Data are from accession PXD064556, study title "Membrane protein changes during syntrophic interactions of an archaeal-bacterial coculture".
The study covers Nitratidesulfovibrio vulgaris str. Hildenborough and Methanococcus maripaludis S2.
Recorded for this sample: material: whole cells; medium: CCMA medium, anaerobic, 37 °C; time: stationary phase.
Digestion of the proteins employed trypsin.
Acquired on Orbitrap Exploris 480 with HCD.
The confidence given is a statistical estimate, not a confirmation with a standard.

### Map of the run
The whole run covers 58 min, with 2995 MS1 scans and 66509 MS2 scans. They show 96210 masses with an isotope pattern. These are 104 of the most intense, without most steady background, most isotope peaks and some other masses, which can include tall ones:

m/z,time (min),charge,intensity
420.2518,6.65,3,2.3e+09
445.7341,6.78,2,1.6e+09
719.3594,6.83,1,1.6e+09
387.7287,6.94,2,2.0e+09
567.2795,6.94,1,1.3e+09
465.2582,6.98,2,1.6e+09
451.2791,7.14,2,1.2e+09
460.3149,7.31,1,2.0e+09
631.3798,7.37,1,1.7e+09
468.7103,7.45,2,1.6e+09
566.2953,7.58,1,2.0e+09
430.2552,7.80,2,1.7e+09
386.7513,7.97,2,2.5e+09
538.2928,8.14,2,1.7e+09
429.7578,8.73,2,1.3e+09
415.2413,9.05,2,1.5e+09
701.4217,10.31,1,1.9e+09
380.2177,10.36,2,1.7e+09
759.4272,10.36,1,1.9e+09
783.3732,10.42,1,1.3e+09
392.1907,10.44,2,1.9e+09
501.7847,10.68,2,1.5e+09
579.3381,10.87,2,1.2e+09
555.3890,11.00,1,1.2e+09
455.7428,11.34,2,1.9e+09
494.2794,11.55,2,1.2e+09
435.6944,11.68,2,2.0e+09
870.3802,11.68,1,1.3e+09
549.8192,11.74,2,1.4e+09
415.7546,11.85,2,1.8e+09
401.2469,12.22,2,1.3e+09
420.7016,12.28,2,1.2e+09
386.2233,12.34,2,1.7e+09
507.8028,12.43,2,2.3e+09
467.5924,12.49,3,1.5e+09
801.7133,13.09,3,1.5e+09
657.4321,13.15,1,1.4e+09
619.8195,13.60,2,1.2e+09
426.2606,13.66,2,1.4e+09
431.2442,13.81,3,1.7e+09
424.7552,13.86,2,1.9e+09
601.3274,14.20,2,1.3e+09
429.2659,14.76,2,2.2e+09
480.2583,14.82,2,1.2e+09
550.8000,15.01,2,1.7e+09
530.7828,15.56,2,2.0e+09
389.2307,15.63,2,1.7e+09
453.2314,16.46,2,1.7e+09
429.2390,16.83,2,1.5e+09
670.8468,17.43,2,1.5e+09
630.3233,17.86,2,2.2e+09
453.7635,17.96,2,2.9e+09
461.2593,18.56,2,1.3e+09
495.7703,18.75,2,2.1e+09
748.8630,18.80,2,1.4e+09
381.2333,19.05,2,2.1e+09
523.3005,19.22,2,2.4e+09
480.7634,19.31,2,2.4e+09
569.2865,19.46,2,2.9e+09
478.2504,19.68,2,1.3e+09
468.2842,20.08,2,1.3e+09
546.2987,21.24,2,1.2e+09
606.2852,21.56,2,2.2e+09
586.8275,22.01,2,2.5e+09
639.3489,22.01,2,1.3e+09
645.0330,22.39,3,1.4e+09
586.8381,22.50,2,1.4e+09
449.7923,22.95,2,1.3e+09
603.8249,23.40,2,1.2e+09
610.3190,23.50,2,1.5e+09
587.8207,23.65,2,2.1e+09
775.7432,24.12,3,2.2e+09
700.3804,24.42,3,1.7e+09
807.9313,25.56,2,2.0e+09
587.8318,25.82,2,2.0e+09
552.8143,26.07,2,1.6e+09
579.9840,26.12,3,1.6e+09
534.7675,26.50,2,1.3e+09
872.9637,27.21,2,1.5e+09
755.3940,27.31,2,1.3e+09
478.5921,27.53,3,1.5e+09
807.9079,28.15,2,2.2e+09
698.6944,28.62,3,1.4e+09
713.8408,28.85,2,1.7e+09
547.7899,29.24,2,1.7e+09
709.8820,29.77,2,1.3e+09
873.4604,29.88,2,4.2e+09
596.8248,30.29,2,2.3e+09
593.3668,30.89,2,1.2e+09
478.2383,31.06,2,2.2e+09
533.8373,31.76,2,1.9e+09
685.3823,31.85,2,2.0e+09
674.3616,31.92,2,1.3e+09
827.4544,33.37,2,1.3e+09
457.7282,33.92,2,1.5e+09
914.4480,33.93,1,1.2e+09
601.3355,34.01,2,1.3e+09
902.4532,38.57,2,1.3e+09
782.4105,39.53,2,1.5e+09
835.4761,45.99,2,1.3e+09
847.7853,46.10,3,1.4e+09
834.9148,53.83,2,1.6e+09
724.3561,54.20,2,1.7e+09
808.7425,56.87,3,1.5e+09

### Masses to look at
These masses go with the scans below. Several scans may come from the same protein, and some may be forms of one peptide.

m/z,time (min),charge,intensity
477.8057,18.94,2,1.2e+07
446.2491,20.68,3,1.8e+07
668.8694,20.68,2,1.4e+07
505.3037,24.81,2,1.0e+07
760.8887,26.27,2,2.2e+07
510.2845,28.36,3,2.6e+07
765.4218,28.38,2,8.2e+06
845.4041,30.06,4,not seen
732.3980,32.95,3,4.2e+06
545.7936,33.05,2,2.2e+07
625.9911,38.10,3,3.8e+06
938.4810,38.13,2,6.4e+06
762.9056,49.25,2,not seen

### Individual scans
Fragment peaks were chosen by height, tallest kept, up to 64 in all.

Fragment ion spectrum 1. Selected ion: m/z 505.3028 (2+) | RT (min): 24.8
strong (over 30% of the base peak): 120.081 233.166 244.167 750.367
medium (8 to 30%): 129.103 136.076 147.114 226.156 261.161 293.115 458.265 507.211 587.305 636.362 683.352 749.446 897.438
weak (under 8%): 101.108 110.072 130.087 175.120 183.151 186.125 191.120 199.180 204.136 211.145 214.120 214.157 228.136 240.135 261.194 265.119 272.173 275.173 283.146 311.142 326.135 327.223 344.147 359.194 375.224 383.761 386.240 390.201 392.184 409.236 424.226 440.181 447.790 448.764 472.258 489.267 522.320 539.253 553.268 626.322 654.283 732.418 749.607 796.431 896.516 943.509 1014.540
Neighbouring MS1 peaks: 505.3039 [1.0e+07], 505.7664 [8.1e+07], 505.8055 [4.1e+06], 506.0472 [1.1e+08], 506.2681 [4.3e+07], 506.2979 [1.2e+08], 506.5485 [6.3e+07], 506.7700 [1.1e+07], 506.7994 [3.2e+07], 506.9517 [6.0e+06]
Top candidate: LFLNIHPR [99%]
Protein: EAL domain/GGDEF domain protein (DVU_1959, Q72AN3, Nitratidesulfovibrio vulgaris)
Fragment matches: 110.072 -> immonium H, 120.081 -> immonium F, 175.120 -> y1, 233.166 -> a2, 261.161 -> b2, 272.173 -> y2, 375.224 -> y6(2+), 409.236 -> y3, 448.764 -> y7(2+), 522.320 -> y4, 636.362 -> y5, 732.418 -> y6-17, 749.446 -> y6, 896.516 -> y7
Probable co-eluting peptide: LFYEVDPK, charge 2, m/z 505.77; its peaks: 147.114 -> y1, 244.167 -> y2, 359.194 -> y3, 424.226 -> b3, 458.265 -> y4, 553.268 -> b4, 587.305 -> y5, 750.367 -> y6, 897.438 -> y7

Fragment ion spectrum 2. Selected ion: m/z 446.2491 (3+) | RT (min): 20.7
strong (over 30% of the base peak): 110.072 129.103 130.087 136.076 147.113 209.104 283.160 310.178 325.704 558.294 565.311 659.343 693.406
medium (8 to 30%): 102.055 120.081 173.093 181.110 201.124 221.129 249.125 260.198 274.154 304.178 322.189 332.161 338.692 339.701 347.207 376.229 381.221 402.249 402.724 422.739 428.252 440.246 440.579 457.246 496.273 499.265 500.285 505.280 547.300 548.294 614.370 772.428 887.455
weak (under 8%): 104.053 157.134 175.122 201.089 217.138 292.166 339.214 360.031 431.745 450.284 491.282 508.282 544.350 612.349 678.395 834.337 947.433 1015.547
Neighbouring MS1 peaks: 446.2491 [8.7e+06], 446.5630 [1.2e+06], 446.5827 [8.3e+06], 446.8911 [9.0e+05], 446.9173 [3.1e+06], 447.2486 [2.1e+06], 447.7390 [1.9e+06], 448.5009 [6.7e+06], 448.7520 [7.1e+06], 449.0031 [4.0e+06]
Top candidate: HAIKDLTTFYK [99%]
Protein: EAL domain/GGDEF domain protein (DVU_1959, Q72AN3, Nitratidesulfovibrio vulgaris)
Fragment matches: 110.072 -> immonium H, 120.081 -> immonium F, 129.103 -> y1-18, 130.087 -> y1-17, 136.076 -> immonium Y, 147.113 -> y1, 181.110 -> a2, 209.104 -> b2, 221.129 -> int TF-28, 249.125 -> int TF, 274.154 -> b5-18(2+), 283.160 -> b5(2+), 292.166 -> y2-18, 304.178 -> b3-18, 310.178 -> y2, 322.189 -> b3, 339.701 -> b6(2+), 381.221 -> b7-18(2+), 428.252 -> int AIKD, 431.745 -> b8-18(2+), 440.246 -> precursor-18(3+), 440.579 -> precursor-18(3+) 13C, 450.284 -> b4, 457.246 -> y3, 505.280 -> b9-18(2+), 508.282 -> y8(2+), 547.300 -> b5-18, 558.294 -> y4, 565.311 -> b5, 659.343 -> y5, 678.395 -> b6, 772.428 -> y6, 887.455 -> y7, 1015.547 -> y8

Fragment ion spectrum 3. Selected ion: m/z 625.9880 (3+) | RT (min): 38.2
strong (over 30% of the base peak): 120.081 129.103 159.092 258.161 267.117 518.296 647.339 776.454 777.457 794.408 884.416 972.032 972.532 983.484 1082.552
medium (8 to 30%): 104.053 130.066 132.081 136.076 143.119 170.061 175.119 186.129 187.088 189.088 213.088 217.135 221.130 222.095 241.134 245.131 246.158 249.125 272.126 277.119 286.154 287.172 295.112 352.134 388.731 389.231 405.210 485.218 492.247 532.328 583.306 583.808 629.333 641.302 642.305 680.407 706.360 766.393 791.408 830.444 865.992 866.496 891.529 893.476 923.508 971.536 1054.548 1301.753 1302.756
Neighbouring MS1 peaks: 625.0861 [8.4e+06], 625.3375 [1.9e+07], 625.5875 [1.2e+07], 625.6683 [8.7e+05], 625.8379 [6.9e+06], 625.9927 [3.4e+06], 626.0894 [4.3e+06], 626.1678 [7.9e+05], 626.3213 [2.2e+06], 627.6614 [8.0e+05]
Top candidate: DTGLRPEDVVFEITER [99%]
Protein: EAL domain/GGDEF domain protein (DVU_1959, Q72AN3, Nitratidesulfovibrio vulgaris)
Fragment matches: 120.081 -> immonium F, 175.119 -> y1, 189.088 -> a2, 286.154 -> y2-18, 405.210 -> y3, 492.247 -> b9(2+), 518.296 -> y4, 629.333 -> y5-18, 647.339 -> y5, 794.408 -> y6, 830.444 -> y14(2+), 884.416 -> b8, 893.476 -> y7, 983.484 -> b9, 1082.552 -> b10

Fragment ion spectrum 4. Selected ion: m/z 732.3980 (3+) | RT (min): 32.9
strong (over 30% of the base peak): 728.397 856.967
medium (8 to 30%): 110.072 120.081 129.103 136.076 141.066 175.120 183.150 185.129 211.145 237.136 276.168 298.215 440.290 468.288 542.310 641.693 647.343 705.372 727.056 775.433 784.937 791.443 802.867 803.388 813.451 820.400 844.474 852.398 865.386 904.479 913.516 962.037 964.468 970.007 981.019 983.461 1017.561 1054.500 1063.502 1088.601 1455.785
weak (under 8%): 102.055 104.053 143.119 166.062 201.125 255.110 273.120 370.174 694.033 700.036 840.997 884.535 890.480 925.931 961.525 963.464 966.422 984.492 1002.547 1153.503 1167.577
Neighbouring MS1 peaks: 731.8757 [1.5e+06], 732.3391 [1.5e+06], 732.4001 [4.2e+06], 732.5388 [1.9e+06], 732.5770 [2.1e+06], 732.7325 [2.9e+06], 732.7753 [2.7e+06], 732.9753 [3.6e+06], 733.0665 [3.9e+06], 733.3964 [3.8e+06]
Top candidate: GTNPLSGLPGNVAIEKEIETR [99%]
Protein: EAL domain/GGDEF domain protein (DVU_1959, Q72AN3, Nitratidesulfovibrio vulgaris)
Fragment matches: 102.055 -> immonium E, 141.066 -> b2-18, 175.120 -> y1, 183.150 -> int PL-28, 185.129 -> int AI, 201.125 -> int LS, 211.145 -> int PL, 255.110 -> b3-18, 273.120 -> b3, 276.168 -> y2, 370.174 -> b4, 641.693 -> y18(3+), 647.343 -> y5, 728.397 -> y13(2+), 775.433 -> y6, 784.937 -> y14(2+), 813.451 -> y15(2+), 856.967 -> y16(2+), 904.479 -> y7, 913.516 -> y17(2+), 962.037 -> y18(2+), 1017.561 -> y8, 1088.601 -> y9, 1455.785 -> y13

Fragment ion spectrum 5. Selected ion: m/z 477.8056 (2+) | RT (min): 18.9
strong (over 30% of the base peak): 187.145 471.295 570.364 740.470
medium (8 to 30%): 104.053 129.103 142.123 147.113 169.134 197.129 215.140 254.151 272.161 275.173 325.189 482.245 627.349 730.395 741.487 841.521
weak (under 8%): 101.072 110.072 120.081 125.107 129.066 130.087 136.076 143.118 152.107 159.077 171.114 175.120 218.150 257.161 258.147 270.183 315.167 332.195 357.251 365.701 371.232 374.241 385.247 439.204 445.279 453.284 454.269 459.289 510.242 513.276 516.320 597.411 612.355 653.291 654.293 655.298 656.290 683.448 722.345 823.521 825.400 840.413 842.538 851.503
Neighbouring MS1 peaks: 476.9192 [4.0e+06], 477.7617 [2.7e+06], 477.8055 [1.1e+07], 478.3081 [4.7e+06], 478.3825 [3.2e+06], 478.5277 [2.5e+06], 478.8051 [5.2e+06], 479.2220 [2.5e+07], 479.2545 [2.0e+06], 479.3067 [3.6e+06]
Top candidate: LTGIVPVQK [99%]
Protein: EAL domain/GGDEF domain protein (DVU_1959, Q72AN3, Nitratidesulfovibrio vulgaris)
Fragment matches: 101.072 -> immonium Q, 129.103 -> y1-18, 130.087 -> y1-17, 143.118 -> int GI-28, 147.113 -> y1, 159.077 -> int TG, 171.114 -> int GI, 187.145 -> a2, 197.129 -> b2-18, 215.140 -> b2, 254.151 -> b3-18, 257.161 -> y2-18, 258.147 -> y2-17, 270.183 -> int GIV, 272.161 -> b3, 275.173 -> y2, 325.189 -> int PVQ, 357.251 -> a4, 371.232 -> int TGIV, 374.241 -> y3, 385.247 -> b4, 453.284 -> y4-18, 454.269 -> y4-17, 471.295 -> y4, 570.364 -> y5, 683.448 -> y6, 740.470 -> y7, 841.521 -> y8

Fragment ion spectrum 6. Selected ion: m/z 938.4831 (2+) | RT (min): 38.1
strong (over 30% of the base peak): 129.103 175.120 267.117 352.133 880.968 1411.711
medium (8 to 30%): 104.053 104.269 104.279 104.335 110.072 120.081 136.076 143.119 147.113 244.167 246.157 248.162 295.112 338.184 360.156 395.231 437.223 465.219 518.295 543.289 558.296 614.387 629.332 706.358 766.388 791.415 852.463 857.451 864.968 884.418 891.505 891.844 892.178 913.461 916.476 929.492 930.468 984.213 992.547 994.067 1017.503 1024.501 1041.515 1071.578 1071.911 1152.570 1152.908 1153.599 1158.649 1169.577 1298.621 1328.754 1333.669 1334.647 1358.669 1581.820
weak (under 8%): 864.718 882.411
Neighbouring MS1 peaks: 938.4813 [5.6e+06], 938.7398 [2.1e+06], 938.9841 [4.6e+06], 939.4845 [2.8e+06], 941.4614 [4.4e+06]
Same neutral mass as scan 3, at another charge and at about the same time. Shared peaks include scan 3's b8, y1 and y4.
Top candidate: DTGLRPEDVVFEITER [90%]
Protein: EAL domain/GGDEF domain protein (DVU_1959, Q72AN3, Nitratidesulfovibrio vulgaris)
Fragment matches: 120.081 -> immonium F, 175.120 -> y1, 518.295 -> y4, 543.289 -> b5, 629.332 -> y5-18, 880.968 -> y15(2+), 884.418 -> b8, 992.547 -> y8, 1333.669 -> y11, 1358.669 -> b12
Probable co-eluting peptide: MYGILEQQFHAYFTK, charge 2, m/z 938.46; its peaks: 147.113 -> y1, 248.162 -> y2, 295.112 -> b2, 352.133 -> b3, 395.231 -> y3, 465.219 -> b4, 558.296 -> y4, 766.388 -> y6, 913.461 -> y7, 1041.515 -> y8, 1169.577 -> y9, 1298.621 -> y10, 1411.711 -> y11, 1581.820 -> y13

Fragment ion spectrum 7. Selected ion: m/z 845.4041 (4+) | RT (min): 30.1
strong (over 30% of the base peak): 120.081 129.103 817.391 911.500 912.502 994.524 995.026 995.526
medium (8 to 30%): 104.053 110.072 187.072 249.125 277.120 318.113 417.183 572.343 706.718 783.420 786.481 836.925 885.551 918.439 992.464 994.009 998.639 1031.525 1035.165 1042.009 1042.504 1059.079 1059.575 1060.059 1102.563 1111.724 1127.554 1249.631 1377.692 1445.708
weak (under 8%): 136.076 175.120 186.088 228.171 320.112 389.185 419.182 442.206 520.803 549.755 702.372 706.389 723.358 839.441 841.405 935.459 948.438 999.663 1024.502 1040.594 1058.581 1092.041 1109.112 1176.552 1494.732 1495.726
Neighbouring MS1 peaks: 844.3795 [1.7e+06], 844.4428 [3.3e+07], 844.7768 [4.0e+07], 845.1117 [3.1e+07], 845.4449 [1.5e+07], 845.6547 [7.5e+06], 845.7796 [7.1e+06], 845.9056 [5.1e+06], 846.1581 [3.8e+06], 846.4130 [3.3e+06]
Top candidate: FEDGQQHNGLAVVDANTHPMGLVMDYHLNR [90%]
Protein: EAL domain/GGDEF domain protein (DVU_1959, Q72AN3, Nitratidesulfovibrio vulgaris)
Fragment matches: 104.053 -> immonium M, 110.072 -> immonium H, 120.081 -> immonium F, 136.076 -> immonium Y, 175.120 -> y1, 249.125 -> a2, 277.120 -> b2, 702.372 -> y5, 723.358 -> y12(2+), 817.391 -> y6, 948.438 -> y7, 992.464 -> y17(2+), 1042.009 -> y18(2+), 1042.504 -> y18(2+) 13C, 1445.708 -> y12
Probable co-eluting peptide: GEMVKPFEDAAFGLKPGEVSAPVR, charge 3, m/z 844.44; its peaks: 187.072 -> b2, 318.113 -> b3, 417.183 -> b4, 911.500 -> y9, 918.439 -> b8

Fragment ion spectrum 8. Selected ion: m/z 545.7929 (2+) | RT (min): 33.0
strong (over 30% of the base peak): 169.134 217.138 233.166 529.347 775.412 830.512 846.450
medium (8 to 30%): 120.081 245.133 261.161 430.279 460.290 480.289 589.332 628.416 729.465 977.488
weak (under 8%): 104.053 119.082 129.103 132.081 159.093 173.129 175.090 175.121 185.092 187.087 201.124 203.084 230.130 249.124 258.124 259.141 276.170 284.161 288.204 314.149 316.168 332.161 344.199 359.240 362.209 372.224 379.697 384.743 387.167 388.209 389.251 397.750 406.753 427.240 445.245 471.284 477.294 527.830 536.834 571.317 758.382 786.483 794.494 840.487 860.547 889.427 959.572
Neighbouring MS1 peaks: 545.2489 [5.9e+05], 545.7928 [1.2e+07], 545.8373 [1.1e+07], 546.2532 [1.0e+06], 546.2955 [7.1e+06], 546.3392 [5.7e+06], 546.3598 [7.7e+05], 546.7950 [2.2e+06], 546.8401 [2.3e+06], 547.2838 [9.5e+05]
Top candidate: IMAWEALTR [99%]
Protein: EAL domain/GGDEF domain protein (DVU_1959, Q72AN3, Nitratidesulfovibrio vulgaris)
Fragment matches: 104.053 -> immonium M, 159.093 -> immonium W, 175.090 -> int MA-28, 175.121 -> y1, 203.084 -> int MA, 217.138 -> a2, 230.130 -> int AW-28, 245.133 -> b2, 258.124 -> int AW, 259.141 -> y2-17, 276.170 -> y2, 316.168 -> b3, 372.224 -> y3-17, 379.697 -> y6-17(2+), 387.167 -> int AWE, 388.209 -> y6(2+), 389.251 -> y3, 460.290 -> y4, 571.317 -> y5-18, 589.332 -> y5, 758.382 -> y6-17, 775.412 -> y6, 846.450 -> y7, 977.488 -> y8
Probable co-eluting peptide: LFTTVVAALR, charge 2, m/z 545.84; its peaks: 261.161 -> b2, 288.204 -> y2, 359.240 -> y3, 362.209 -> b3, 430.279 -> y4, 529.347 -> y5, 628.416 -> y6, 729.465 -> y7, 830.512 -> y8

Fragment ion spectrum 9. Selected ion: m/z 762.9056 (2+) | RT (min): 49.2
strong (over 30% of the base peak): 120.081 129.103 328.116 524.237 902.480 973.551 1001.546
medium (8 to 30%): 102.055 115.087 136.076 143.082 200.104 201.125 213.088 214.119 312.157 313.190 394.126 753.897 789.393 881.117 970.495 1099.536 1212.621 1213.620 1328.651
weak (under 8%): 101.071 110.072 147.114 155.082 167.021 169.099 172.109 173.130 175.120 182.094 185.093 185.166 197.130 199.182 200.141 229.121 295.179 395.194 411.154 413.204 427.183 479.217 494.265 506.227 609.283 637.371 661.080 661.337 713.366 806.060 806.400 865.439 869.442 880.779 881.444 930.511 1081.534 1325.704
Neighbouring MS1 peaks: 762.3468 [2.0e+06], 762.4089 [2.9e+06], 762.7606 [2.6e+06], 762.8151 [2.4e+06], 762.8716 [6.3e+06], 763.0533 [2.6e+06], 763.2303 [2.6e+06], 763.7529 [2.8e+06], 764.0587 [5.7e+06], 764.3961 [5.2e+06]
Top candidate: QALIETFIDFAEK [99%]
Protein: EAL domain/GGDEF domain protein (DVU_1959, Q72AN3, Nitratidesulfovibrio vulgaris)
Fragment matches: 101.071 -> a1, 102.055 -> immonium E, 120.081 -> immonium F, 129.103 -> y1-18, 147.114 -> y1, 172.109 -> a2, 182.094 -> b2-18, 200.104 -> b2, 295.179 -> b3-18, 313.190 -> b3, 494.265 -> y4, 609.283 -> y5, 753.897 -> precursor-18(2+), 869.442 -> y7, 970.495 -> y8, 1081.534 -> y9-18, 1099.536 -> y9, 1212.621 -> y10, 1213.620 -> y10 13C, 1325.704 -> y11

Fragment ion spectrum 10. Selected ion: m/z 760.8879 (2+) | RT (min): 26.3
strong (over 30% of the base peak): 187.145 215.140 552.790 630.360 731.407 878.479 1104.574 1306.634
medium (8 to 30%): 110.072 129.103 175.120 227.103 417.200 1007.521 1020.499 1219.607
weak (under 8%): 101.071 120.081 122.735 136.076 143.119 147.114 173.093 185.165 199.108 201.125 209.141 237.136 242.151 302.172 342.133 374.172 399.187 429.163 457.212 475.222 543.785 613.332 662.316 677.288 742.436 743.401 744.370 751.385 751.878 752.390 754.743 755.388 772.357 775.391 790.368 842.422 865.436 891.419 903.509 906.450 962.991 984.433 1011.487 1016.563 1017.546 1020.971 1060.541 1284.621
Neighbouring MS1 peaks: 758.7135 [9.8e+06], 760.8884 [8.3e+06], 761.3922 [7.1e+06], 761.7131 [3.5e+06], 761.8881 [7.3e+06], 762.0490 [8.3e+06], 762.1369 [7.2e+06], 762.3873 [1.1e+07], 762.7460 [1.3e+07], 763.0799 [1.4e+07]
Top candidate: TLSDPEFTPGSTLR [99%]
Protein: EAL domain/GGDEF domain protein (DVU_1959, Q72AN3, Nitratidesulfovibrio vulgaris)
Fragment matches: 120.081 -> immonium F, 175.120 -> y1, 187.145 -> a2, 199.108 -> int TP, 201.125 -> int LS, 215.140 -> b2, 227.103 -> int PE, 302.172 -> b3, 342.133 -> int DPE, 374.172 -> int PEF, 399.187 -> b4-18, 417.200 -> b4, 429.163 -> int SDPE, 475.222 -> int PEFT, 543.785 -> y10-18(2+), 552.790 -> y10(2+), 613.332 -> y6-17, 630.360 -> y6, 731.407 -> y7, 751.878 -> precursor-18(2+), 772.357 -> b7-18, 790.368 -> b7, 878.479 -> y8, 891.419 -> b8, 1007.521 -> y9, 1104.574 -> y10, 1219.607 -> y11, 1306.634 -> y12

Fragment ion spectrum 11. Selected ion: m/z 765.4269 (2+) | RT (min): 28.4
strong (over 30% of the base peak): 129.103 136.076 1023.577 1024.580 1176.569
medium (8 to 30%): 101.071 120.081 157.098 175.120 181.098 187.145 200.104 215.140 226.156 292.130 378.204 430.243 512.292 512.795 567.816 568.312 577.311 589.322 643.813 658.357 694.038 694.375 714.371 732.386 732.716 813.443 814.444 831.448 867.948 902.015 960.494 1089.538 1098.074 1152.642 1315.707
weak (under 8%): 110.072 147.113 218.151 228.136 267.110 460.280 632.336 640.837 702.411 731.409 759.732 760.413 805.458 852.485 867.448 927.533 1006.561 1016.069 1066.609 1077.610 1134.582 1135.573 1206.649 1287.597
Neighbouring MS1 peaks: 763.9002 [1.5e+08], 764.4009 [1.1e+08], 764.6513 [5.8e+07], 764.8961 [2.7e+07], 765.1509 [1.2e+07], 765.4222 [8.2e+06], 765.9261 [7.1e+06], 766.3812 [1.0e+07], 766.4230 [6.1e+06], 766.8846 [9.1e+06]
Top candidate: TLYQPIVHFPTGR with an M+1 precursor [95%]
Protein: EAL domain/GGDEF domain protein (DVU_1959, Q72AN3, Nitratidesulfovibrio vulgaris)
Fragment matches: 101.071 -> immonium Q, 110.072 -> immonium H, 120.081 -> immonium F, 136.076 -> immonium Y, 175.120 -> y1, 187.145 -> a2, 215.140 -> b2, 378.204 -> b3, 430.243 -> y4, 512.292 -> y9(2+), 512.795 -> y9(2+) 13C, 577.311 -> y5, 640.837 -> b11-17(2+), 714.371 -> y6, 813.443 -> y7, 814.444 -> y7 13C, 1023.577 -> y9, 1024.580 -> y9 13C

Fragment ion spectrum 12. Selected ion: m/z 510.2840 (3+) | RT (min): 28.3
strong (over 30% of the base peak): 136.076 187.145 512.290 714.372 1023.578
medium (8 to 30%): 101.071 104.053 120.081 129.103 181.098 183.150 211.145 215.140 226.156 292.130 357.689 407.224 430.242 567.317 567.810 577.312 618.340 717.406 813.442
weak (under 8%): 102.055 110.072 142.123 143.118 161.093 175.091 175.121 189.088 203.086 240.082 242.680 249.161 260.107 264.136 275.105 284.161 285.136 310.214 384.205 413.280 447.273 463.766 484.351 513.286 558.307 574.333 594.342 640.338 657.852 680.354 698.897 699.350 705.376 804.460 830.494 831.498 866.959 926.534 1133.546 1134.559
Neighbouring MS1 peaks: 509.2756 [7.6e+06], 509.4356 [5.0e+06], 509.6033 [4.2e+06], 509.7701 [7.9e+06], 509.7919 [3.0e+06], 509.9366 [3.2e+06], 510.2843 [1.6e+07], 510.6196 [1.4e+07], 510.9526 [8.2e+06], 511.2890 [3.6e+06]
Top candidate: TLYQPIVHFPTGR [99%]
Protein: EAL domain/GGDEF domain protein (DVU_1959, Q72AN3, Nitratidesulfovibrio vulgaris)
Fragment matches: 101.071 -> immonium Q, 110.072 -> immonium H, 120.081 -> immonium F, 136.076 -> immonium Y, 175.121 -> y1, 183.150 -> int PI-28, 187.145 -> a2, 211.145 -> int PI, 215.140 -> b2, 264.136 -> int YQ-28, 285.136 -> int HF, 292.130 -> int YQ, 310.214 -> int PIV, 357.689 -> y6(2+), 384.205 -> int VHF, 407.224 -> y7(2+), 430.242 -> y4, 447.273 -> int PIVH, 463.766 -> y8(2+), 512.290 -> y9(2+), 567.317 -> y10-18(2+), 567.810 -> y10-17(2+), 577.312 -> y5, 594.342 -> int PIVHF, 657.852 -> y11(2+), 714.372 -> y6, 813.442 -> y7, 926.534 -> y8, 1023.578 -> y9

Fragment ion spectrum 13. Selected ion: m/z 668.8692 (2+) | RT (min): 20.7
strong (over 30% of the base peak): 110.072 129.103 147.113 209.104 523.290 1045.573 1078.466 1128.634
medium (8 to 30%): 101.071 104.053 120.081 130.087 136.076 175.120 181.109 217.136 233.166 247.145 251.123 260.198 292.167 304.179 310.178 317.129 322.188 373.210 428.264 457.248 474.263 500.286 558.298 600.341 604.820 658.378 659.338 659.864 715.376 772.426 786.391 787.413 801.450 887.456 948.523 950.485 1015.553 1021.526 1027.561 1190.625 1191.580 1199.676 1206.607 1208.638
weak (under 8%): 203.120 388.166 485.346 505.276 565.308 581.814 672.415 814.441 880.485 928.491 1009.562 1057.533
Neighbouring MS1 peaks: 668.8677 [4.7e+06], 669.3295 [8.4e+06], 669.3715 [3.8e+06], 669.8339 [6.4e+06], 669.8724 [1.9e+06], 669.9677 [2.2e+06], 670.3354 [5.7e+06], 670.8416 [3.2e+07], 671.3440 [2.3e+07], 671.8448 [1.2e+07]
The same neutral mass as scan 2, in a different charge state and at about the same time. The peaks in common include that scan's y1, y2, y3, y4, y5, y6, y7 and y8.
Top candidate: HAIKDLTTFYK [99%]
Protein: EAL domain/GGDEF domain protein (DVU_1959, Q72AN3, Nitratidesulfovibrio vulgaris)
Fragment matches: 110.072 -> immonium H, 120.081 -> immonium F, 129.103 -> y1-18, 130.087 -> y1-17, 136.076 -> immonium Y, 147.113 -> y1, 181.109 -> a2, 209.104 -> b2, 304.179 -> b3-18, 310.178 -> y2, 322.188 -> b3, 457.248 -> y3, 505.276 -> b9-18(2+), 558.298 -> y4, 565.308 -> b5, 600.341 -> y10(2+), 659.338 -> y5, 659.864 -> precursor-18(2+), 772.426 -> y6, 880.485 -> b8, 887.456 -> y7, 1009.562 -> b9-18, 1015.553 -> y8, 1027.561 -> b9, 1128.634 -> y9, 1190.625 -> b10, 1199.676 -> y10
Probable co-eluting peptide: KYPFEQGQVLK, charge 2, m/z 668.87; its peaks: 260.198 -> y2, 292.167 -> b2, 801.450 -> y7, 948.523 -> y8, 1045.573 -> y9, 1208.638 -> y10

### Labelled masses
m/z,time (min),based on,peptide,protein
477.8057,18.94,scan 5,LTGIVPVQK,EAL domain/GGDEF domain protein (Q72AN3)
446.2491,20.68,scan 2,HAIKDLTTFYK,EAL domain/GGDEF domain protein (Q72AN3)
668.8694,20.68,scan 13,HAIKDLTTFYK,EAL domain/GGDEF domain protein (Q72AN3)
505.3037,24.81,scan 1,LFLNIHPR,EAL domain/GGDEF domain protein (Q72AN3)
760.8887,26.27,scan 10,TLSDPEFTPGSTLR,EAL domain/GGDEF domain protein (Q72AN3)
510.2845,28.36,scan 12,TLYQPIVHFPTGR,EAL domain/GGDEF domain protein (Q72AN3)
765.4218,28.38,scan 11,TLYQPIVHFPTGR with an M+1 precursor,EAL domain/GGDEF domain protein (Q72AN3)
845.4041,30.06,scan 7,FEDGQQHNGLAVVDANTHPMGLVMDYHLNR,EAL domain/GGDEF domain protein (Q72AN3)
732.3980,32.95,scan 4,GTNPLSGLPGNVAIEKEIETR,EAL domain/GGDEF domain protein (Q72AN3)
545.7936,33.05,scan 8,IMAWEALTR,EAL domain/GGDEF domain protein (Q72AN3)
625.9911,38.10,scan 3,DTGLRPEDVVFEITER,EAL domain/GGDEF domain protein (Q72AN3)
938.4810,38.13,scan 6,DTGLRPEDVVFEITER,EAL domain/GGDEF domain protein (Q72AN3)
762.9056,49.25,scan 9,QALIETFIDFAEK,EAL domain/GGDEF domain protein (Q72AN3)

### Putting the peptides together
- Scans 1, 2, 3, 4, 5, 6, 7, 8, 9, 10, 11, 12 and 13: 10 peptides of EAL domain/GGDEF domain protein (DVU_1959, Q72AN3, Nitratidesulfovibrio vulgaris). These scans cover residues 218-239, 286-307, 311-337, 389-401, 490-519, 579-587 and 602-622 of its 797 residues.